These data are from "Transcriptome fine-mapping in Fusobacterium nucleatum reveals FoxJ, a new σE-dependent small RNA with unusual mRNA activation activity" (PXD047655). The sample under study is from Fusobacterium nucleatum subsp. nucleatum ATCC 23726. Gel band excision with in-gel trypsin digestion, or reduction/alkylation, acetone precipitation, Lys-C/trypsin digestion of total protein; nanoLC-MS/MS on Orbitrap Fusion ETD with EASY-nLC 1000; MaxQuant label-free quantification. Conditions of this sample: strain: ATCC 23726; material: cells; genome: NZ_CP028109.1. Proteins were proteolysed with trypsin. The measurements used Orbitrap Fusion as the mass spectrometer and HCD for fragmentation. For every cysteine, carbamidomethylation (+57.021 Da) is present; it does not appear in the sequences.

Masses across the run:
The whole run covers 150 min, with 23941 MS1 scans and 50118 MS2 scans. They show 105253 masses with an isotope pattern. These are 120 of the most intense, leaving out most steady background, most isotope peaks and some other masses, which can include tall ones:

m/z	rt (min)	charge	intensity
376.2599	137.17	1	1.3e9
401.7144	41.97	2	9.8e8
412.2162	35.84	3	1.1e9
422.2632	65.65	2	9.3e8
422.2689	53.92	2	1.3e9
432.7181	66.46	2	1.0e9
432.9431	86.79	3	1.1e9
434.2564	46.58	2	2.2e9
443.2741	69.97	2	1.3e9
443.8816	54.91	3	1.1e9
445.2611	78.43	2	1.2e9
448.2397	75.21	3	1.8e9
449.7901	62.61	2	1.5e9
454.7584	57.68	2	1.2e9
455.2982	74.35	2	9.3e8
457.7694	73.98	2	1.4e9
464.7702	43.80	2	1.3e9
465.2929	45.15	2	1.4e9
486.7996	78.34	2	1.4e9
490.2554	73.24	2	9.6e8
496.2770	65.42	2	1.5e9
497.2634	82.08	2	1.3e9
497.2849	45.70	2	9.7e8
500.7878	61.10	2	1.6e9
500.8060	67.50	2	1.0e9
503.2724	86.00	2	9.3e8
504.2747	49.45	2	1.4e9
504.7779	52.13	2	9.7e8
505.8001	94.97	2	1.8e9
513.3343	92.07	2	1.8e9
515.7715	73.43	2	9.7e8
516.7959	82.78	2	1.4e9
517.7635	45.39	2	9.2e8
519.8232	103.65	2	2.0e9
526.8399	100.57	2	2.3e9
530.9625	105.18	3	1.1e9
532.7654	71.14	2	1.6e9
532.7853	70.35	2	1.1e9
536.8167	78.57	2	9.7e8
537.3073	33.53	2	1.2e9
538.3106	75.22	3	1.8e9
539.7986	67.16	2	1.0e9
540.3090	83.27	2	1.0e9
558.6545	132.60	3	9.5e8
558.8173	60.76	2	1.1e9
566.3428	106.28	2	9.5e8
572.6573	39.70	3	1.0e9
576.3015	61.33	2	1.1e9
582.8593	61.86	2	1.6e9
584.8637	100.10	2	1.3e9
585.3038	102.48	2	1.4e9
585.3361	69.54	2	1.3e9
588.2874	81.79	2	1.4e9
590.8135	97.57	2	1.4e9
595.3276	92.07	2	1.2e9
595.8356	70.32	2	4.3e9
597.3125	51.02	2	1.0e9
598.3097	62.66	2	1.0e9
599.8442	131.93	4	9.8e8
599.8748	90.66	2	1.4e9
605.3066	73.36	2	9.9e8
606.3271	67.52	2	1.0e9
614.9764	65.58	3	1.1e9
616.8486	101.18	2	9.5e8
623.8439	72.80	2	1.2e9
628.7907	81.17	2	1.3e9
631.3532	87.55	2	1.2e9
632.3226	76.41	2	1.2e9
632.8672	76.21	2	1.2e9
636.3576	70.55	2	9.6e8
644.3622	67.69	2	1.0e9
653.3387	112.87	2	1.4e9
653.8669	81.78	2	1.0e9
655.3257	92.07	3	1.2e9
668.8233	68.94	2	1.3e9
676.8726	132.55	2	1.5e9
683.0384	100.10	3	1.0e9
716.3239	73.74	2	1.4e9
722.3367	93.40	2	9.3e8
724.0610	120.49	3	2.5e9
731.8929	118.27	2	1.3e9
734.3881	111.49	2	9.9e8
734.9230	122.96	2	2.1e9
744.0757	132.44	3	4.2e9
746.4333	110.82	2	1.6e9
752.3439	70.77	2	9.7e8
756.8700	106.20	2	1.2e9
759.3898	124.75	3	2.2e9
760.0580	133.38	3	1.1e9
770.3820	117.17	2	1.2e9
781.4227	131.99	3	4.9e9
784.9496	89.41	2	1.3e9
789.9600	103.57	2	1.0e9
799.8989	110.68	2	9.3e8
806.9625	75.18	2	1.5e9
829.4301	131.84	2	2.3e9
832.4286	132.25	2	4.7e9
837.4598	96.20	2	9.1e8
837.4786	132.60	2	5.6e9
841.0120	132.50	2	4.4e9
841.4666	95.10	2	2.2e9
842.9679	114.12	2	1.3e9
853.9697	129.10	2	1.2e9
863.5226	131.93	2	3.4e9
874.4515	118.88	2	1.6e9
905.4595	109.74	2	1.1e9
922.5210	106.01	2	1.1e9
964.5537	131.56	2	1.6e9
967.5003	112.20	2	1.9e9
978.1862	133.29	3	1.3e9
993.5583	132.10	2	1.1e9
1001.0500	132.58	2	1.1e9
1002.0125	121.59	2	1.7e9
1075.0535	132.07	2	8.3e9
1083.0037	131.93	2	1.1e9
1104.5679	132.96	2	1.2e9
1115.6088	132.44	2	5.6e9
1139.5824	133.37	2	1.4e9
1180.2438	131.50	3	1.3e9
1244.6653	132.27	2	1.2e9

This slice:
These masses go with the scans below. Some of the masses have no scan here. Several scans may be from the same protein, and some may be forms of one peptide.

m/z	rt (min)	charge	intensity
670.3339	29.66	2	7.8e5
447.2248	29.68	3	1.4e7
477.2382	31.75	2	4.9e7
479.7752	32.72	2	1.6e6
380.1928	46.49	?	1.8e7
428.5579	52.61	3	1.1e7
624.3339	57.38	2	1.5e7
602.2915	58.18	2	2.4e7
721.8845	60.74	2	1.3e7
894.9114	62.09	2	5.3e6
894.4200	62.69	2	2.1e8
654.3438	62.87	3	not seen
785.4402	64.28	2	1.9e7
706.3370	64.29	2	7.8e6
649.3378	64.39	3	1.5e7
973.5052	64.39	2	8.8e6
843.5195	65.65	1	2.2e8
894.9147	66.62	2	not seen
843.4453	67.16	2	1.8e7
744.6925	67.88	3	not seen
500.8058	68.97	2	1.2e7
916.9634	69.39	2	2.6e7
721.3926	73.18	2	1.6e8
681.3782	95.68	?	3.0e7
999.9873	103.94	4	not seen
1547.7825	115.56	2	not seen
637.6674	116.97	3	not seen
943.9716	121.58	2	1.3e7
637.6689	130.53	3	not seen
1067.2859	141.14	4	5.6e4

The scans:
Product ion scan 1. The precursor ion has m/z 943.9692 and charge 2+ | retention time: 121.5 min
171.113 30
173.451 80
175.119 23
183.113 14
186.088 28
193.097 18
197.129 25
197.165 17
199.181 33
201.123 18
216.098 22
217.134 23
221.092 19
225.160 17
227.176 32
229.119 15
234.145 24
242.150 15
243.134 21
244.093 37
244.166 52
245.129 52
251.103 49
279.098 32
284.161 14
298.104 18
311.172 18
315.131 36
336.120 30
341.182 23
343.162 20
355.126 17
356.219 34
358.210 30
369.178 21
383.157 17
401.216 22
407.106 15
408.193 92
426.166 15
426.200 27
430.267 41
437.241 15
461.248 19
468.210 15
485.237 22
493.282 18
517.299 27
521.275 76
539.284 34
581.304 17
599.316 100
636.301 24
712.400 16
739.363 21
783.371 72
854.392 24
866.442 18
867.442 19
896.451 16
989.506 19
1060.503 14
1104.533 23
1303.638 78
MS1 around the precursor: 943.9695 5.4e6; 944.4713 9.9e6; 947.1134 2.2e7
Labelled peaks:
  171.11 b2
  242.15 b3
  244.17 y2
  315.13 int(ANE)
  341.18 y3-17
  343.16 int(NEV)
  358.21 y3
  408.19 int(PFY)
  426.17 int(FDY)
  468.21 b5-17
  485.24 b5
  521.28 y4
  636.30 y5
  783.37 y6
  896.45 y7
  1303.64 y10
Rank 1: GLANEVPFYIFDYNPK, probability 99%

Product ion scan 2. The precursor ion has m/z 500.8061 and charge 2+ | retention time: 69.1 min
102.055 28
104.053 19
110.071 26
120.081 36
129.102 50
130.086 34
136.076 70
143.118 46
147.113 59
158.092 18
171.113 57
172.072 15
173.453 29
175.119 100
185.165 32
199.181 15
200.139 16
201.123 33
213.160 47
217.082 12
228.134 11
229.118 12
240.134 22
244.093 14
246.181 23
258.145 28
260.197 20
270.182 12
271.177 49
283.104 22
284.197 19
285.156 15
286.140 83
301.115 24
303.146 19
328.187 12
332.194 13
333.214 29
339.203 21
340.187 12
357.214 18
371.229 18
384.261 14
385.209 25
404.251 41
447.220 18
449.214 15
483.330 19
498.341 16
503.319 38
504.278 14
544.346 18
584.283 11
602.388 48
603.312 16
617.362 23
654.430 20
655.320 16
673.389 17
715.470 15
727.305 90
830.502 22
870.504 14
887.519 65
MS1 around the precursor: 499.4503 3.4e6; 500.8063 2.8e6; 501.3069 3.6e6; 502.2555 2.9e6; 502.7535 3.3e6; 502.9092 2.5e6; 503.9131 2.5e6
Labelled peaks:
  129.10 y1-18
  130.09 y1-17
  143.12 a2
  147.11 y1
  171.11 b2
  246.18 y2
  258.15 a3
  270.18 int(VVA)
  286.14 b3
  328.19 int(DIV)
  333.21 y3
  357.21 int(VVAS)
  385.21 int(GDIV)
  404.25 y4
  503.32 y5
  602.39 y6
  715.47 y7
  830.50 y8
  887.52 y9
Rank 1: IGDIVVASVK, probability 99%
Looks chimeric with: YREYDVEGNLLK, 3+, precursor 500.26. Ions: y2 260.20, b3 449.21, y5 544.35, y6 673.39, b5 727.31

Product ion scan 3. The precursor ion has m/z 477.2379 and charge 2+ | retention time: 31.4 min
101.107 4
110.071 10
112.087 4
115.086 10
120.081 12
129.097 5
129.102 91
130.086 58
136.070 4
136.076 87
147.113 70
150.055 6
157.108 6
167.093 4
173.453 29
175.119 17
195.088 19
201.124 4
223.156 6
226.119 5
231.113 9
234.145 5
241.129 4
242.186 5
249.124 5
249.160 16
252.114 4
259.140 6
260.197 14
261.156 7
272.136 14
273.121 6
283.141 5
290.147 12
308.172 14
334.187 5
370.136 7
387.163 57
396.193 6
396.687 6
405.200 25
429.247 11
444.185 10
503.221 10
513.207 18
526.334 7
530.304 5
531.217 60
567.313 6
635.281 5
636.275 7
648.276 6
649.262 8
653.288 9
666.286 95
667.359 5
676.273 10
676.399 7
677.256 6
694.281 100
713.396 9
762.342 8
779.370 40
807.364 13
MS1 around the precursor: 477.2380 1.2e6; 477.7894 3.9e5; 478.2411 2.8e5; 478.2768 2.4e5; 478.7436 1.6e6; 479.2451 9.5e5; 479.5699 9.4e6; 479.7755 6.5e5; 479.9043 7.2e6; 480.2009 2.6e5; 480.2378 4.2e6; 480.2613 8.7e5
Labelled peaks:
  101.11 K immonium
  112.09 R-17 immonium
  129.10 y1-18
  130.09 y1-17
  136.08 Y immonium
  147.11 y1
  242.19 y2-18
  260.20 y2
  272.14 b2
  370.14 b3-17
  387.16 b3
  444.19 b4
  503.22 a5
  513.21 b5-18
  531.22 b5
  567.31 y5
  666.29 a6
  676.27 b6-18
  677.26 b6-17
  694.28 b6
  779.37 a7
  807.36 b7
Rank 1: RDDGSYIK, probability 99%

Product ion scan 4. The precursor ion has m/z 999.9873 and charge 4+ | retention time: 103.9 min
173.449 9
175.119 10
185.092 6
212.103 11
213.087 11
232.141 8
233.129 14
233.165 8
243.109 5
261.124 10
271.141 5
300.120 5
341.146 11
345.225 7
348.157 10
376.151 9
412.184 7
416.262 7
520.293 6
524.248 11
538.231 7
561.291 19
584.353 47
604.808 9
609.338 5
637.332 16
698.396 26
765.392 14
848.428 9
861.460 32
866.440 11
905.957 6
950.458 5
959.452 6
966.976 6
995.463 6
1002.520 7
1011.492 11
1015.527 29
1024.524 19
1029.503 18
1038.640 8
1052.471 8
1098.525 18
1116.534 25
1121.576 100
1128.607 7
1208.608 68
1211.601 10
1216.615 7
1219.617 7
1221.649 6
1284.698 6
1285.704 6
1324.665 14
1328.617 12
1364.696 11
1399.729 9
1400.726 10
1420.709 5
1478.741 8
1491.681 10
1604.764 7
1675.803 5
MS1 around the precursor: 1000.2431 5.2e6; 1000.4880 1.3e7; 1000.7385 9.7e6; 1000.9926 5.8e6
Labelled peaks: none made
Rank 1: none found

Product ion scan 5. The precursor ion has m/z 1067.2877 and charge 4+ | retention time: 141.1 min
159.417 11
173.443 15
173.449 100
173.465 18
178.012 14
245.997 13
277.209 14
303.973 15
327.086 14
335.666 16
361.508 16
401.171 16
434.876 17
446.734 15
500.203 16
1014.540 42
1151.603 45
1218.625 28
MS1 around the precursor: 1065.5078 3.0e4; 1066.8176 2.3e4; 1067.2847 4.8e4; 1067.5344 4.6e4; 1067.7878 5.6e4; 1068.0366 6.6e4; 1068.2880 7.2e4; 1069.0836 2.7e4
Labelled peaks: none made
Rank 1: no peptide assigned

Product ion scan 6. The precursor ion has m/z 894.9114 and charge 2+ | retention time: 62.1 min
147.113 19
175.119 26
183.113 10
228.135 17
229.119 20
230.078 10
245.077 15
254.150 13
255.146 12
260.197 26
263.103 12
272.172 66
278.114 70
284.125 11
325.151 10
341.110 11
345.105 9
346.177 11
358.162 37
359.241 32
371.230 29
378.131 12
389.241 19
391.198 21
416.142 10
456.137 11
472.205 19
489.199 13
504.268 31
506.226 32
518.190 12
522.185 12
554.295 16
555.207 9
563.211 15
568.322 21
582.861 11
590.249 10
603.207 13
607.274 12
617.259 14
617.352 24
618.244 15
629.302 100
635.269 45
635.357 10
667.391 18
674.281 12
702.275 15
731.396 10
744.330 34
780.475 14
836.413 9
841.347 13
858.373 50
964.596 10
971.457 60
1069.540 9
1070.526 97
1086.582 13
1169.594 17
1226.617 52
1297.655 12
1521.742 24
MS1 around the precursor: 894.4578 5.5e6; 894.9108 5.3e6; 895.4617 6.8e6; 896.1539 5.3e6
Labelled peaks:
  175.12 y1
  228.14 int(IN)
  230.08 int(DN)
  255.15 y2-17
  263.10 b2
  272.17 y2
  345.11 int(DDN)
  378.13 b3
  416.14 int(DDNA)
  563.21 b5
  603.21 b6-17
  629.30 y5
  702.28 b7-17
  744.33 y6
  841.35 y7-17
  858.37 y7
  971.46 y8
  1070.53 y9
  1169.59 y10
  1226.62 y11
  1297.66 y12
Rank 1: FDDNAGVVINN(deam)NNEPR, probability 95%

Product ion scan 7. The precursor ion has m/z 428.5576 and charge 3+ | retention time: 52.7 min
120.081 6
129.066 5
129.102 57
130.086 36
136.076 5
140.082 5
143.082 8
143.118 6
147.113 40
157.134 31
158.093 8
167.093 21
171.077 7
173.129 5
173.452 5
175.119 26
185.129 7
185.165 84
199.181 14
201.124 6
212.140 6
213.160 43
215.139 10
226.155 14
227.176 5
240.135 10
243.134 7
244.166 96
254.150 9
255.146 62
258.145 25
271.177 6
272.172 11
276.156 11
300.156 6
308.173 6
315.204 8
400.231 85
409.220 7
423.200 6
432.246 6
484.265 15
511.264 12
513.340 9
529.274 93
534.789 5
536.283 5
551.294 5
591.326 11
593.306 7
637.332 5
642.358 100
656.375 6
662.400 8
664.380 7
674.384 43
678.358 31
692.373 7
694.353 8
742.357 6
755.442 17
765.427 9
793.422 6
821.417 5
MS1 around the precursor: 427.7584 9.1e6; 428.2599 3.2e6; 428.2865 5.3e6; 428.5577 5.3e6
Labelled peaks: none made
Rank 1: unidentified

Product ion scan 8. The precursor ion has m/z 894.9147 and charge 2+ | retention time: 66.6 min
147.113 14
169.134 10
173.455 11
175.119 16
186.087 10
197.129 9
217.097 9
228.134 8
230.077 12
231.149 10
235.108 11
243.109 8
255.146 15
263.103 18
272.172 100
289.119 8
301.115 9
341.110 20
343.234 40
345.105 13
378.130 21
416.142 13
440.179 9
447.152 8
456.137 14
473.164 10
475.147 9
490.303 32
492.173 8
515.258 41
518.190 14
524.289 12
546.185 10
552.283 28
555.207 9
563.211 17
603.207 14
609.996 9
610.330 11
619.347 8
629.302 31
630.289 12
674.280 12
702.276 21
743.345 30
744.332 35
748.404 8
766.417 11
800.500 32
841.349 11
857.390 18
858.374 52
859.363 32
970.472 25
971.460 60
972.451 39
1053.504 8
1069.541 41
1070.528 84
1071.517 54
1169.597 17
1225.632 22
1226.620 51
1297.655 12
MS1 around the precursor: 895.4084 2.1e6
The same precursor as scan 6, but 5 min later. A modification may sit on another residue here, which would move the fragments between the two sites. The peaks in common include that scan's y2, y6, y7, y8, y9, y10, y11 and y12.
Labelled peaks:
  175.12 y1
  186.09 int(NA)
  228.13 int(IN)
  230.08 int(DN)
  235.11 a2
  243.11 int(NAG)
  255.15 y2-17
  263.10 b2
  272.17 y2
  301.12 int(DNA)
  345.11 int(DDN)
  378.13 b3
  416.14 int(DDNA)
  473.16 int(NN(deam)NE)
  475.15 b4-17
  492.17 b4
  515.26 y4
  546.19 b5-17
  563.21 b5
  603.21 b6-17
  630.29 y5
  702.28 b7-17
  744.33 y6
  841.35 y7-17
  858.37 y7
  971.46 y8
  1053.50 y9-17
  1070.53 y9
  1169.60 y10
  1226.62 y11
  1297.66 y12
Rank 1: FDDNAGVVINNN(deam)NEPR, probability 60% or FDDNAGVVIN(deam)NNNEPR, probability 20% or FDDNAGVVINN(deam)NNEPR, probability 15%
Too few site-determining ions to place the modification firmly.

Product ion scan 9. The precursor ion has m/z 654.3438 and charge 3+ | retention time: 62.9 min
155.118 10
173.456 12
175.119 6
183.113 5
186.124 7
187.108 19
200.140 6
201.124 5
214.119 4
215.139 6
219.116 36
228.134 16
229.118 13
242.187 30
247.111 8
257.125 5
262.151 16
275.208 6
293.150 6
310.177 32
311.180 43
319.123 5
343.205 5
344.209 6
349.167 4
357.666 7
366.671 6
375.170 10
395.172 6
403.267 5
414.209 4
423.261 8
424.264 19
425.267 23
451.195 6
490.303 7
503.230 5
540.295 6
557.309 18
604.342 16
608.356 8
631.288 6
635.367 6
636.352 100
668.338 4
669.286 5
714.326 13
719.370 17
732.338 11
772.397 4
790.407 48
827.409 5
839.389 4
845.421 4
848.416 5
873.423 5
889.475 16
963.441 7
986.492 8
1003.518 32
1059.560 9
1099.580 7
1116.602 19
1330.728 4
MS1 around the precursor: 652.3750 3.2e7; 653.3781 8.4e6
Labelled peaks:
  183.11 b2-64
  219.12 a2
  247.11 b2
  275.21 y2
  375.17 b3
  403.27 y4
  490.30 y5
  503.23 b4
  604.34 y6
  631.29 b5
  668.34 b6-64
  714.33 b6-18
  719.37 y7
  732.34 b6
  772.40 y8-18
  790.41 y8
  827.41 b7-18
  845.42 b7
  889.48 y9
  986.49 y10-17
  1003.52 y10
  1099.58 y11-17
  1116.60 y11
  1330.73 y13
Rank 1: M(ox)VQQQTILNVADNSGAKK, probability 99%

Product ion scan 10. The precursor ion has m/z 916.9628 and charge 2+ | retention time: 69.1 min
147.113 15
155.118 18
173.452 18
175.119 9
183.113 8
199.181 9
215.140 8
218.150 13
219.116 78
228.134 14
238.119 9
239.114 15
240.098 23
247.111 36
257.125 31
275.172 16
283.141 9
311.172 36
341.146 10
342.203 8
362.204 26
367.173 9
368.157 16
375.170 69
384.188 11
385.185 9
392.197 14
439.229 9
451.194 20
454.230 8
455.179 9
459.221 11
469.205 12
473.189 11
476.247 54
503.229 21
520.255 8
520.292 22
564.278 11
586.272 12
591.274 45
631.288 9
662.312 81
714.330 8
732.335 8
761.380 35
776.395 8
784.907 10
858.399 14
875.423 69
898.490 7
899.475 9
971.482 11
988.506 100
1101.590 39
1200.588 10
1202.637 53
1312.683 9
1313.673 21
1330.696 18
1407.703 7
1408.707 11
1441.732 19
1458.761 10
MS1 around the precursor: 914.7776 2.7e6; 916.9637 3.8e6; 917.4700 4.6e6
Against scan 9, the neutral mass is about 128.10 Da lighter. Recurring here: scan 9's b2, b3, b4, b5 and b6. Shifted by that mass: scan 9's y2 to 147.11 (y1 here), y4 to 275.17 (y3 here), y5 to 362.20 (y4 here), y6 to 476.25 (y5 here), y7 to 591.27 (y6 here).
Labelled peaks:
  147.11 y1
  183.11 b2-64
  215.14 int(TI)
  218.15 y2
  219.12 a2
  228.13 int(VQ)
  247.11 b2
  257.13 int(QQ)
  275.17 y3
  311.17 b3-64
  362.20 y4
  375.17 b3
  385.19 int(QQQ)
  439.23 b4-64
  459.22 y5-17
  476.25 y5
  503.23 b4
  591.27 y6
  631.29 b5
  662.31 y7
  714.33 b6-18
  732.34 b6
  761.38 y8
  784.91 y15-18^2
  858.40 y9-17
  875.42 y9
  971.48 y10-17
  988.51 y10
  1101.59 y11
  1202.64 y12
  1312.68 y13-18
  1313.67 y13-17
  1330.70 y13
  1441.73 y14-17
  1458.76 y14
Rank 1: M(ox)VQQQTILNVADNSGAK, probability 99%

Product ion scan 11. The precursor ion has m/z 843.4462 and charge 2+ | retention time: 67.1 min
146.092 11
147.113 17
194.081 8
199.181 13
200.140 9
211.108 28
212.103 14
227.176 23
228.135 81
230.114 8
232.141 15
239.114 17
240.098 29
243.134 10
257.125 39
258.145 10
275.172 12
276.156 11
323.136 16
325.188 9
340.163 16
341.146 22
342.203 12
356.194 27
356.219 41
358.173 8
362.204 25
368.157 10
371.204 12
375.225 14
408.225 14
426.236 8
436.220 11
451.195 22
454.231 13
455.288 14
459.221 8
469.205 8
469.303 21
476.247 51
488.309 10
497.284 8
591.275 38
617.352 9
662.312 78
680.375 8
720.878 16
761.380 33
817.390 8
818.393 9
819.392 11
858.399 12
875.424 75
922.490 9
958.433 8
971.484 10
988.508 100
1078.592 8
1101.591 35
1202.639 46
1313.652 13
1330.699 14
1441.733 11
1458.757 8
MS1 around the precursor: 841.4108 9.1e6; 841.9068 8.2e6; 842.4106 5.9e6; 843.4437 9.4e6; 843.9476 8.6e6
Compared with scan 10, the neutral mass is about 147.03 Da lighter. Shared peaks include that scan's y7, y8, y9, y10, y11, y12, y13 and y14. Shifted by that mass: that scan's b3 to 228.14 (b2 here), b4 to 356.19 (b3 here).
Labelled peaks:
  147.11 y1
  199.18 int(IL-28)
  200.14 a2
  211.11 b2-17
  212.10 int(QT-18)
  227.18 int(IL)
  228.14 b2
  230.11 int(QT)
  257.13 int(QQ)
  258.15 y3-17
  275.17 y3
  340.16 int(QQT-18)
  356.19 b3
  358.17 int(QQT)
  362.20 y4
  459.22 y5-17
  476.25 y5
  591.28 y6
  662.31 y7
  680.38 b6-18
  720.88 y14-18^2
  761.38 y8
  858.40 y9-17
  875.42 y9
  971.48 y10-17
  988.51 y10
  1078.59 b10-17
  1101.59 y11
  1202.64 y12
  1330.70 y13
  1441.73 y14-17
  1458.76 y14
Rank 1: VQQQTILNVADNSGAK, probability 99%

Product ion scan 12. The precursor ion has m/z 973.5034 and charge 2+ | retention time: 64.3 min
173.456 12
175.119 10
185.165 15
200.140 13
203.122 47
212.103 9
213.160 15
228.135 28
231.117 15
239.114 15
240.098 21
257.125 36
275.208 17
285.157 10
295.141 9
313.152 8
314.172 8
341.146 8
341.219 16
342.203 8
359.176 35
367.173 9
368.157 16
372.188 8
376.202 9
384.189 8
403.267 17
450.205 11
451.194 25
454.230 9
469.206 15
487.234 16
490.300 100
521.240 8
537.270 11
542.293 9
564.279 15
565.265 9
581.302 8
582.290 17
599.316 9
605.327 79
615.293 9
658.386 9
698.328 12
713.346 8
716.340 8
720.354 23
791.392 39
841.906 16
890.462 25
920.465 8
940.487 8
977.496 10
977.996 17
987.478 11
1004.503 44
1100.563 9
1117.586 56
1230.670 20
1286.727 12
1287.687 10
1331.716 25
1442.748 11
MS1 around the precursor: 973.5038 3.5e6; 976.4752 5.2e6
Compared with scan 9, this peptide measures about 15.02 Da lighter. The peaks in common include scan 9's y2, y4 and y5.
Labelled peaks:
  200.14 int(AK)
  203.12 a2
  228.14 int(VQ)
  231.12 b2
  257.13 int(QQ)
  275.21 y2
  285.16 int(NVA)
  341.22 int(ILN)
  359.18 b3
  403.27 y4
  487.23 b4
  490.30 y5
  605.33 y6
  615.29 b5
  698.33 b6-18
  716.34 b6
  720.35 y7
  791.39 y8
  890.46 y9
  987.48 y10-17
  1004.50 y10
  1100.56 y11-17
  1117.59 y11
  1230.67 y12
  1331.72 y13
  1442.75 y14-17
Rank 1: MVQQQTILNVADN(deam)SGAKK, probability 99%

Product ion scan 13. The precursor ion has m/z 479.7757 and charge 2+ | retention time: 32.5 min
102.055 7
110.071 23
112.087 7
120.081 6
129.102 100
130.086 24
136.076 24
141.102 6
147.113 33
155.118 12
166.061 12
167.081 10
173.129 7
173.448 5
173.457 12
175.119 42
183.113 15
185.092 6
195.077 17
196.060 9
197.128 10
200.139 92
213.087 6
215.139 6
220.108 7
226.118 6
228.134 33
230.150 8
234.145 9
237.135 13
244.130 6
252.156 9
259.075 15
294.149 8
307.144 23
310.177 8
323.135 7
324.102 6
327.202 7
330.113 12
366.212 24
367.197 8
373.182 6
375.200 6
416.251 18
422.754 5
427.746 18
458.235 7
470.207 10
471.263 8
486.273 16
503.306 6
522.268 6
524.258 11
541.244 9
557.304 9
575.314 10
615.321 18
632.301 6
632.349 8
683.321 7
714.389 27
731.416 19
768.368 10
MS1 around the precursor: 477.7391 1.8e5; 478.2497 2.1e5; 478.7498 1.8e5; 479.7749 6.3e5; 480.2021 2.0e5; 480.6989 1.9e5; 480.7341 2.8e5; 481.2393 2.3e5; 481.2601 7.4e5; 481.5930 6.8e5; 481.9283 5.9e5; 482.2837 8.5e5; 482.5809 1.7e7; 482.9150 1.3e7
Labelled peaks:
  102.06 E immonium
  112.09 R-17 immonium
  175.12 y1
  200.14 a2
  228.13 b2
  252.16 y4^2
  310.18 b3-17
  327.20 b3
  366.21 y6^2
  422.75 y7^2
  458.24 int(ETAR)
  471.26 prec-17^2
  503.31 y4
  615.32 y5-17
  632.35 y5
  714.39 y6-17
  731.42 y6
Rank 1: NIVETARR, probability 99%

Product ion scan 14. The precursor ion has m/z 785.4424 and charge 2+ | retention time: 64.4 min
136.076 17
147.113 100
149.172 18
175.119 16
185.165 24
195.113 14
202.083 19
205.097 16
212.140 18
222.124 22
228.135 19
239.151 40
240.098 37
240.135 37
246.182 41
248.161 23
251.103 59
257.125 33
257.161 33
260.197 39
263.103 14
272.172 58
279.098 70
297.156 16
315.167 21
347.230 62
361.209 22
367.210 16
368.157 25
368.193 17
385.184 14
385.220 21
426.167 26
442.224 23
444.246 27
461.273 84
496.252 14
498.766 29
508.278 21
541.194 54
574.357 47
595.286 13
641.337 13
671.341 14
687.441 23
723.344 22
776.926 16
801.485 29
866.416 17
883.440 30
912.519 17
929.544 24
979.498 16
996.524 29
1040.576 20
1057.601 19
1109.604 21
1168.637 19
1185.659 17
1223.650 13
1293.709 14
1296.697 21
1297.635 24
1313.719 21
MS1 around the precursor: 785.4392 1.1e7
Labelled peaks:
  147.11 y1
  202.08 int(NS)
  228.14 int(NL)
  239.15 b2-18
  240.14 b2-17
  257.13 int(QQ)
  257.16 b2
  260.20 y2
  297.16 int(LNS-18)
  315.17 int(LNS)
  347.23 y3
  367.21 b3-18
  368.19 b3-17
  385.18 int(QQQ)
  385.22 b3
  442.22 b7^2
  444.25 y4-17
  461.27 y4
  496.25 b4-17
  498.77 b8^2
  574.36 y5
  641.34 b5
  687.44 y6
  776.93 prec-17^2
  801.49 y7
  866.42 b7-17
  883.44 b7
  912.52 y8-17
  929.54 y8
  979.50 b8-17
  996.52 b8
  1040.58 y9-17
  1057.60 y9
  1109.60 b9
  1168.64 y10-17
  1185.66 y10
  1223.65 b10
  1296.70 y11-17
  1313.72 y11
Rank 1: KQQQQQNLLNSLK, probability 99%

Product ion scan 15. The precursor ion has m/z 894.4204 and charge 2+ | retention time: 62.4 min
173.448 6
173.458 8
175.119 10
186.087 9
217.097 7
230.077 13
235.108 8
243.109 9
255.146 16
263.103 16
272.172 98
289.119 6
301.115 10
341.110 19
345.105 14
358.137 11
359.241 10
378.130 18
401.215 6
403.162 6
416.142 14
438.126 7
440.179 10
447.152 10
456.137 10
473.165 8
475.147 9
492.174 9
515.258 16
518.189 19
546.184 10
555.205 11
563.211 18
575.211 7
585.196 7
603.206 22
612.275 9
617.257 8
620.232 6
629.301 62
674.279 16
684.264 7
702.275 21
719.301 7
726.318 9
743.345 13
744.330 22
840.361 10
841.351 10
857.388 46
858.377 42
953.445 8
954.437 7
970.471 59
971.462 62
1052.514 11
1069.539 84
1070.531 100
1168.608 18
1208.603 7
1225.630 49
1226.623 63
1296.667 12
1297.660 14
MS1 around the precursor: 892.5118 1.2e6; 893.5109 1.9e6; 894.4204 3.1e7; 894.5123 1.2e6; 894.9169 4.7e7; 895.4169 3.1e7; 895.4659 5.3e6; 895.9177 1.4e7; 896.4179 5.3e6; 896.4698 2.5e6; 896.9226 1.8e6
Relative to scan 6, the neutral mass is about 0.98 Da lighter. Recurring here: that scan's b2, b3, b5, y1, y2 and y5. Shifted by that mass: that scan's y6 to 743.35, y7 to 857.39, y8 to 970.47, y9 to 1069.54, y10 to 1168.61.
Labelled peaks:
  175.12 y1
  186.09 int(NA)
  230.08 int(DN)
  235.11 a2
  243.11 int(NAG)
  255.15 y2-17
  263.10 b2
  272.17 y2
  301.12 int(DNA)
  345.11 int(DDN)
  358.14 int(NNE)
  378.13 b3
  401.22 y3
  416.14 int(DDNA)
  475.15 b4-17
  492.17 b4
  515.26 y4
  546.18 b5-17
  563.21 b5
  603.21 b6-17
  612.28 y5-17
  620.23 b6
  629.30 y5
  702.28 b7-17
  719.30 b7
  726.32 y6-17
  743.35 y6
  840.36 y7-17
  857.39 y7
  953.45 y8-17
  970.47 y8
  1052.51 y9-17
  1069.54 y9
  1168.61 y10
  1208.60 y11-17
  1225.63 y11
  1296.67 y12
  1297.66 y12 13C
Rank 1: FDDNAGVVINNNNEPR, probability 99%

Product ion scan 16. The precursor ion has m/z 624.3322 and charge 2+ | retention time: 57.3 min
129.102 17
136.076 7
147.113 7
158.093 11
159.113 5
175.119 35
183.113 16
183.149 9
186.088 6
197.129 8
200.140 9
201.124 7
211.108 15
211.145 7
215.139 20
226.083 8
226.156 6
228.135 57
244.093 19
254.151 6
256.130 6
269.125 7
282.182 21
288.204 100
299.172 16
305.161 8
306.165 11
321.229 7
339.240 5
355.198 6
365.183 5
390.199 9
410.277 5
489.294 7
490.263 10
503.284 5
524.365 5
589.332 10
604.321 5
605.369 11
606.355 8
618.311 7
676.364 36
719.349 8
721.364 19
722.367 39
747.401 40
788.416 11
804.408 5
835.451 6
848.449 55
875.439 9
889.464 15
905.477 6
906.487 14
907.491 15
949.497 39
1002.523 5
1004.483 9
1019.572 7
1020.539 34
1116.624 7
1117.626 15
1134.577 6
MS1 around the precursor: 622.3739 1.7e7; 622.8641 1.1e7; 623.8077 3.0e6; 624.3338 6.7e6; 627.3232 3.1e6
Labelled peaks:
  158.09 y1-17
  175.12 y1
  186.09 int(NA)
  200.14 a2
  211.11 b2-17
  228.14 b2
  288.20 y2
  299.17 b3
  490.26 y4
  589.33 y5
  676.36 y6
  747.40 y7
  848.45 y8
  949.50 y9
  1002.52 y10-18
  1020.54 y10
  1134.58 y11
Rank 1: LNATTASVSDIR, probability 99%
Looks chimeric with: SSSVTGIDINEK, 2+, precursor 625.32. Ions: y1 147.11, y3 390.20, y4 503.28, y5 618.31, y7 788.42, y8 889.46

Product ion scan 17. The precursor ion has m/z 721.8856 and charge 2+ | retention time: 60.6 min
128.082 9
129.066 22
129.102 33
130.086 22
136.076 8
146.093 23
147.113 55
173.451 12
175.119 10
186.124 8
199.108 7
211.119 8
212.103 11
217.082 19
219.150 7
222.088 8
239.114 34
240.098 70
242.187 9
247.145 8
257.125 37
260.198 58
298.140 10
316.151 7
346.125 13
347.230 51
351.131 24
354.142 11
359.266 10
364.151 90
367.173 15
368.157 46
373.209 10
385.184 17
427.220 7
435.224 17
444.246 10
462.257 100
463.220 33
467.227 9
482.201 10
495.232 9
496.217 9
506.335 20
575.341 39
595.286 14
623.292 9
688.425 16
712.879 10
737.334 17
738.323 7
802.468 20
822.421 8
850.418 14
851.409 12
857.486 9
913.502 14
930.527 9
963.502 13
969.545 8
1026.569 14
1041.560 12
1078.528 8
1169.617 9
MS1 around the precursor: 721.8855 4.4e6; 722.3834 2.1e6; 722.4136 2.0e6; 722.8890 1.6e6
Relative to scan 14, the neutral mass is about 127.11 Da lighter. Shared peaks include scan 14's y1, y2 and y3.
Labelled peaks:
  129.10 y1-18
  130.09 y1-17
  147.11 y1
  239.11 b2-18
  240.10 b2-17
  242.19 y2-18
  257.13 b2
  260.20 y2
  298.14 int(LN(deam)S-18)
  316.15 int(LN(deam)S)
  347.23 y3
  367.17 b3-18
  368.16 b3-17
  385.18 b3
  444.25 y4-18
  462.26 y4
  495.23 b4-18
  496.22 b4-17
  575.34 y5
  623.29 b5-18
  688.43 y6
  712.88 prec-18^2
  737.33 b6-18
  738.32 b6-17
  802.47 y7
  850.42 b7-18
  851.41 b7-17
  913.50 y8-17
  930.53 y8
  963.50 b8-18
  1041.56 y9-17
  1078.53 b9-18
  1169.62 y10-17
Rank 1: QQQQQNLLN(deam)SLK, probability 99%

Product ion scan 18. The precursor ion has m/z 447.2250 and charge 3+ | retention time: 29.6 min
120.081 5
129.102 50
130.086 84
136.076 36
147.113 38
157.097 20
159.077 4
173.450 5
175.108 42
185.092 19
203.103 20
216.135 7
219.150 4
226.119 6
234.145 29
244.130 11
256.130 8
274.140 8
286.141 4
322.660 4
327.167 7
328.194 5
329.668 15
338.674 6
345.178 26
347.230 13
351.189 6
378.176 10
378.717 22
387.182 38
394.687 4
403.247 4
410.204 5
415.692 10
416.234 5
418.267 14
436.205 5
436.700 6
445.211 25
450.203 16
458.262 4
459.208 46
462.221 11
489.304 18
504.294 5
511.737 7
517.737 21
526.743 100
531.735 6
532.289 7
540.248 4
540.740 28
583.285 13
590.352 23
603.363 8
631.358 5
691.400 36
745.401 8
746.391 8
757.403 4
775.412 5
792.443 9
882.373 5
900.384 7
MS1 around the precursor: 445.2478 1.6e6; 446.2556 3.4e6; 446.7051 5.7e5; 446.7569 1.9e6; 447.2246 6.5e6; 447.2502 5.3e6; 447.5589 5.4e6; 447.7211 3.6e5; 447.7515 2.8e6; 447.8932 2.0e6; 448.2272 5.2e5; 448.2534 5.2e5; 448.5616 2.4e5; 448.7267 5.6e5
Labelled peaks:
  129.10 y1-18
  130.09 y1-17
  136.08 Y immonium
  147.11 y1
  203.10 a2
  329.67 b5^2
  378.18 b6-18^2
  387.18 b6^2
  415.69 b7^2
  450.20 b8-18^2
  459.21 b8^2
  531.74 b9-18^2
  540.74 b9^2
  900.38 b8-17
Rank 1: ETRRDDGSYIK, probability 99%
Looks chimeric with: TTTTAAISK, 2+, precursor 447.25. Ions: y2 234.15, y3 347.23, y4 418.27, y5 489.30, y6 590.35, y7 691.40, y8 792.44

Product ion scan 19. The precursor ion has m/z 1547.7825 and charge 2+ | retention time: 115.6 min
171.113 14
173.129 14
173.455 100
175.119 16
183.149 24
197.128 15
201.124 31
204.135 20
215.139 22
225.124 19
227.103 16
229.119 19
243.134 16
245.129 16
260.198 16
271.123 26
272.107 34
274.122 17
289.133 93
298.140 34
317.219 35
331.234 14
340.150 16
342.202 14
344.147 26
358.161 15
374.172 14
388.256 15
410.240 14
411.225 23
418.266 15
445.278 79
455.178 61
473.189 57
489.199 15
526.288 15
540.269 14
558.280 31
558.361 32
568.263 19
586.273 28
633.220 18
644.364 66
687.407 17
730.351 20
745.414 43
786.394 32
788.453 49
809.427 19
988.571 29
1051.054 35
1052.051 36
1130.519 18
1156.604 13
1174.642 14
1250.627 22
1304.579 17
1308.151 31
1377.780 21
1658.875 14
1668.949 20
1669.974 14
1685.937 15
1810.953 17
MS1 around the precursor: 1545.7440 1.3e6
Labelled peaks: none made
Rank 1: unidentified

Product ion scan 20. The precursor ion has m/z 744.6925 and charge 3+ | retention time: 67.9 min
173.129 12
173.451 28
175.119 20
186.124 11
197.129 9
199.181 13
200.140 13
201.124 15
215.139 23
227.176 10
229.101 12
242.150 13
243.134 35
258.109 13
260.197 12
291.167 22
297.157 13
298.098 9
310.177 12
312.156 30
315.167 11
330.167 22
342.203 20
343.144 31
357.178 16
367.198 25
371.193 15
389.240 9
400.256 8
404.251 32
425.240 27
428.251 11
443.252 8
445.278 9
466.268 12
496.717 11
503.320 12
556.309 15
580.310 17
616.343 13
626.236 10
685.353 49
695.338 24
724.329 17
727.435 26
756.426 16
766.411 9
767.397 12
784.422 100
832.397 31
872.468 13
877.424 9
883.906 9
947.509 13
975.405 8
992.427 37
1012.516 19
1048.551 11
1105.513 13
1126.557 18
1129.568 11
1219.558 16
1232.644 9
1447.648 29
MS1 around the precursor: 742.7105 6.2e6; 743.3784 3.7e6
Labelled peaks:
  186.12 b2
  197.13 int(VP)
  215.14 int(EL-28)
  229.10 int(PM)
  242.15 int(LQ)
  243.13 int(EL)
  258.11 int(QE)
  297.16 b3-18
  298.10 int(CH)
  310.18 y2
  315.17 b3
  343.14 int(PMN)
  357.18 int(QEV)
  367.20 y3
  371.19 int(ELQ)
  400.26 a4
  428.25 b4
  466.27 y4
  496.72 y8^2
  556.31 b5
  580.31 y5
  685.35 b6
  695.34 y6
  724.33 y12^2
  756.43 a7
  766.41 b7-18
  767.40 b7-17
  784.42 b7
  832.40 y7
  975.41 y8-17
  992.43 y8
  1012.52 b9
  1105.51 y9
  1126.56 b10
  1219.56 y10
  1447.65 y12
Rank 1: KGELQEVPMNICHDNVGYK at M+1, probability 99%

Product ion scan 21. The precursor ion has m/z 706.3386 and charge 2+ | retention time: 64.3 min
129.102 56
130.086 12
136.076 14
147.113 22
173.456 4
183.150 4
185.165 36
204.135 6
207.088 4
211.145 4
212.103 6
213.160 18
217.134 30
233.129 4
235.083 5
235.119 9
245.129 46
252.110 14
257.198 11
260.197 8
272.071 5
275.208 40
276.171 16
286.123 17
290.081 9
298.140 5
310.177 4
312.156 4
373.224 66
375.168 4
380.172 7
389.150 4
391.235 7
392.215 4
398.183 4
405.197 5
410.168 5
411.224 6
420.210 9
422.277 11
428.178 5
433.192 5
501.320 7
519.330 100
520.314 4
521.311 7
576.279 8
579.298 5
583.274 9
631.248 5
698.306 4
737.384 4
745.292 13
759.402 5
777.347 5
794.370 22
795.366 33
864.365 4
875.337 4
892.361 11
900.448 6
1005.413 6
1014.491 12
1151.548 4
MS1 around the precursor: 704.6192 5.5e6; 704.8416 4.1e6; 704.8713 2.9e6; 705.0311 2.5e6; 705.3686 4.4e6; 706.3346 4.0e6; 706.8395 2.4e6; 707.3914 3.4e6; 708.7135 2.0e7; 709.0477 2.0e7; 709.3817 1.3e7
Labelled peaks:
  129.10 y1-18
  130.09 y1-17
  136.08 Y immonium
  147.11 y1
  233.13 a2
  260.20 y2
  380.17 b3-18
  398.18 b3
  521.31 y4
  576.28 y9^2
  737.38 y6
  900.45 y7
  1005.41 b8
  1014.49 y8
  1151.55 y9
Rank 1: YPHNYTDNFIK, probability 90%

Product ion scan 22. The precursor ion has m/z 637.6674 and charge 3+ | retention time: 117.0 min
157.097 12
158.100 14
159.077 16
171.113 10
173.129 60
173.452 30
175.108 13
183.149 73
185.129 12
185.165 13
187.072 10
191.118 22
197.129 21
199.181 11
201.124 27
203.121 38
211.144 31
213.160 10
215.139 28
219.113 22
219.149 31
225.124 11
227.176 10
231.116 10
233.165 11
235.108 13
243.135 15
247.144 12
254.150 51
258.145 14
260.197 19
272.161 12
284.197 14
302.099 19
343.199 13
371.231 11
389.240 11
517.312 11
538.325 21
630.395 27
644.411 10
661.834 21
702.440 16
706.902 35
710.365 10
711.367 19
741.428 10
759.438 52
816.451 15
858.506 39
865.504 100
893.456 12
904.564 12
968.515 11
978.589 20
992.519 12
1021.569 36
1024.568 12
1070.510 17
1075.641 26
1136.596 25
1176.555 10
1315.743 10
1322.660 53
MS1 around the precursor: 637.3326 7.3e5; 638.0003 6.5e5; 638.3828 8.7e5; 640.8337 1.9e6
Labelled peaks:
  159.08 b2
  254.15 b3-18
  272.16 b3
  302.10 int(GED)
  343.20 b4
  517.31 y4
  630.40 y5
  661.83 y11^2
  711.37 y12^2
  741.43 y6-18
  759.44 y6
  858.51 y7
  1021.57 y8
  1136.60 y9
  1322.66 y11
Rank 1: GTIAFVGEDYVEIRVDK, probability 99%
Looks chimeric with: TVPIYSLLELK, 2+, precursor 638.38. Ions: b2 201.12, y2 260.20, y3 389.24, y6 702.44, y7 865.50, y8 978.59, y9 1075.64

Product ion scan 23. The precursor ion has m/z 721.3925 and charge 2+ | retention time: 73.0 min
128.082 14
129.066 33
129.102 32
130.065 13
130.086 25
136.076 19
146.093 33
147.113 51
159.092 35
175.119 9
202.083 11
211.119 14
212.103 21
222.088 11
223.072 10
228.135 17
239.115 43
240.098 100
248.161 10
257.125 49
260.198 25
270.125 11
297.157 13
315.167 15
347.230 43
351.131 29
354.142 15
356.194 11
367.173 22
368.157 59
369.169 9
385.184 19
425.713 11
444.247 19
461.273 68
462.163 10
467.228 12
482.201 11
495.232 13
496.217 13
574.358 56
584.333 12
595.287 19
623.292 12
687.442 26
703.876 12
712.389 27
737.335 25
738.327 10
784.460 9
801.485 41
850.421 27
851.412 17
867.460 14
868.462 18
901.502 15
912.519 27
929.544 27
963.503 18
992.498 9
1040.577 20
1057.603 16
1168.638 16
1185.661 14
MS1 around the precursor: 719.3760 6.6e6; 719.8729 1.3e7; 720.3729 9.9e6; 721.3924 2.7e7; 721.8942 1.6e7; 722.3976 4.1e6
Against scan 17, the neutral mass is about 0.99 Da lighter. Recurring here: scan 17's b2, b3, y1, y2 and y3. Moved by the same mass: scan 17's y4 to 461.27, y5 to 574.36, y6 to 687.44, y7 to 801.49, y8 to 929.54.
Labelled peaks:
  129.10 y1-18
  130.09 y1-17
  147.11 y1
  202.08 int(NS)
  228.14 int(NL)
  239.12 b2-18
  240.10 b2-17
  257.13 b2
  260.20 y2
  297.16 int(LNS-18)
  315.17 int(LNS)
  347.23 y3
  356.19 int(QNL)
  367.17 b3-18
  368.16 b3-17
  385.18 b3
  444.25 y4-17
  461.27 y4
  495.23 b4-18
  496.22 b4-17
  574.36 y5
  584.33 y10-18^2
  623.29 b5-18
  687.44 y6
  712.39 prec-18^2
  737.34 b6-18
  784.46 y7-17
  801.49 y7
  850.42 b7-18
  912.52 y8-17
  929.54 y8
  963.50 b8-18
  1040.58 y9-17
  1057.60 y9
  1168.64 y10-17
  1185.66 y10
Rank 1: QQQQQNLLNSLK, probability 99%

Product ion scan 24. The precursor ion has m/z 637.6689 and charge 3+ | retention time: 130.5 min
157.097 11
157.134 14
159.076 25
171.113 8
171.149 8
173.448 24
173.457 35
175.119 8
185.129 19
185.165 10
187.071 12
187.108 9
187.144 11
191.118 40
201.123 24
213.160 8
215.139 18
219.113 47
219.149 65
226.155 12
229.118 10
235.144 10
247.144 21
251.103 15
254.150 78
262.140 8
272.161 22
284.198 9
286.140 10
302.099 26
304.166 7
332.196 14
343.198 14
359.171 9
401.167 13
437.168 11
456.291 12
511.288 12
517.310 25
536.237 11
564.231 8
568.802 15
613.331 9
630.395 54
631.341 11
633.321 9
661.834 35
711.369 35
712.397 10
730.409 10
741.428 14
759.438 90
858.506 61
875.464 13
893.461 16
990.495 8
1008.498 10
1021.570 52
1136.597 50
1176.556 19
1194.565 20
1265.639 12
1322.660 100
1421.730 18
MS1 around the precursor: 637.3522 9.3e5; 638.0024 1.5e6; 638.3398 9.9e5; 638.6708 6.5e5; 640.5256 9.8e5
Same precursor as scan 22, but 14 min later. Shared peaks include scan 22's y5, y6, y7, y8, y9, y11, y11^2 and y12^2.
Labelled peaks:
  157.10 int(VG)
  157.13 int(IA-28)
  159.08 b2
  185.13 int(IA)
  187.07 int(GE)
  187.14 int(TI-28)
  191.12 int(AF-28)
  201.12 int(VE-28)
  215.14 int(TI)
  219.11 int(AF)
  219.15 int(FV-28)
  229.12 int(VE)
  247.14 int(FV)
  254.15 b3-18
  262.14 y2
  272.16 b3
  286.14 int(VGE)
  302.10 int(GED)
  304.17 int(FVG)
  332.20 int(IAF)
  343.20 b4
  401.17 int(VGED)
  511.29 y8^2
  517.31 y4
  568.80 y9^2
  630.40 y5
  633.32 y10^2
  661.83 y11^2
  711.37 y12^2
  741.43 y6-18
  759.44 y6
  858.51 y7
  1021.57 y8
  1136.60 y9
  1265.64 y10
  1322.66 y11
  1421.73 y12
Rank 1: GTIAFVGEDYVEIRVDK, probability 99%

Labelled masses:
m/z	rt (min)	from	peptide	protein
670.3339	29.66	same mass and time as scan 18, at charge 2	ETRRDDGSYIK	rplN
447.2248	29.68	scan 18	ETRRDDGSYIK	rplN
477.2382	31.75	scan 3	RDDGSYIK	rplN
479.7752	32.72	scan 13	NIVETARR	Recombination factor protein RarA (D5RAA2)
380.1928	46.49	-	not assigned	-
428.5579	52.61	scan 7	not assigned	-
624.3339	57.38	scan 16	LNATTASVSDIR	Recombination factor protein RarA (D5RAA2)
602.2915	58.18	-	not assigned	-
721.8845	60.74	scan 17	QQQQQNLLN(deam)SLK	yajC
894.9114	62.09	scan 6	FDDNAGVVINN(deam)NNEPR	rplN
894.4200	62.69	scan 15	FDDNAGVVINNNNEPR	rplN
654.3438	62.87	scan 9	M(ox)VQQQTILNVADNSGAKK	rplN
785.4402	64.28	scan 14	KQQQQQNLLNSLK	yajC
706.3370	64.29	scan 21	YPHNYTDNFIK	Recombination factor protein RarA (D5RAA2)
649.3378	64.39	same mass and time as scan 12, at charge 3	MVQQQTILNVADN(deam)SGAKK	rplN
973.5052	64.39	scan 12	MVQQQTILNVADN(deam)SGAKK	rplN
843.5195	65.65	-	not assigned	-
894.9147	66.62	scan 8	FDDNAGVVINNN(deam)NEPR (site uncertain)	rplN
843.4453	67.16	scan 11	VQQQTILNVADNSGAK	rplN
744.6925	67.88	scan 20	KGELQEVPMNICHDNVGYK at M+1	Recombination factor protein RarA (D5RAA2)
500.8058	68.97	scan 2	IGDIVVASVK	rplN
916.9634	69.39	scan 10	M(ox)VQQQTILNVADNSGAK	rplN
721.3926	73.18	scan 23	QQQQQNLLNSLK	yajC
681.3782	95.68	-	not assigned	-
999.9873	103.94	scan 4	not assigned	-
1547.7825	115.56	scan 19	not assigned	-
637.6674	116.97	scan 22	GTIAFVGEDYVEIRVDK	yajC
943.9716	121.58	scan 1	GLANEVPFYIFDYNPK	DUF1788 domain-containing protein (D5RDN9)
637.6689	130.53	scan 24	GTIAFVGEDYVEIRVDK	yajC
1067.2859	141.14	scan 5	not assigned	-

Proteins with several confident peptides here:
- Scans 2, 3, 6, 8, 9, 10, 11, 12, 15 and 18: 7 peptides of Large ribosomal subunit protein uL14 (rplN, Q8RIG5). These scans cover residues 1-18, 35-44 and 68-94 of its 122 residues.
- Scans 13, 16, 20 and 21: 4 peptides of Recombination factor protein RarA (HMPREF0397_0137, D5RAA2). These scans cover residues 79-98 and 346-375 of its 407 residues.
- Scans 14, 17, 22, 23 and 24: 3 peptides of Preprotein translocase, YajC subunit (yajC, D5RBU1). These scans cover residues 48-60 and 73-89 of its 109 residues.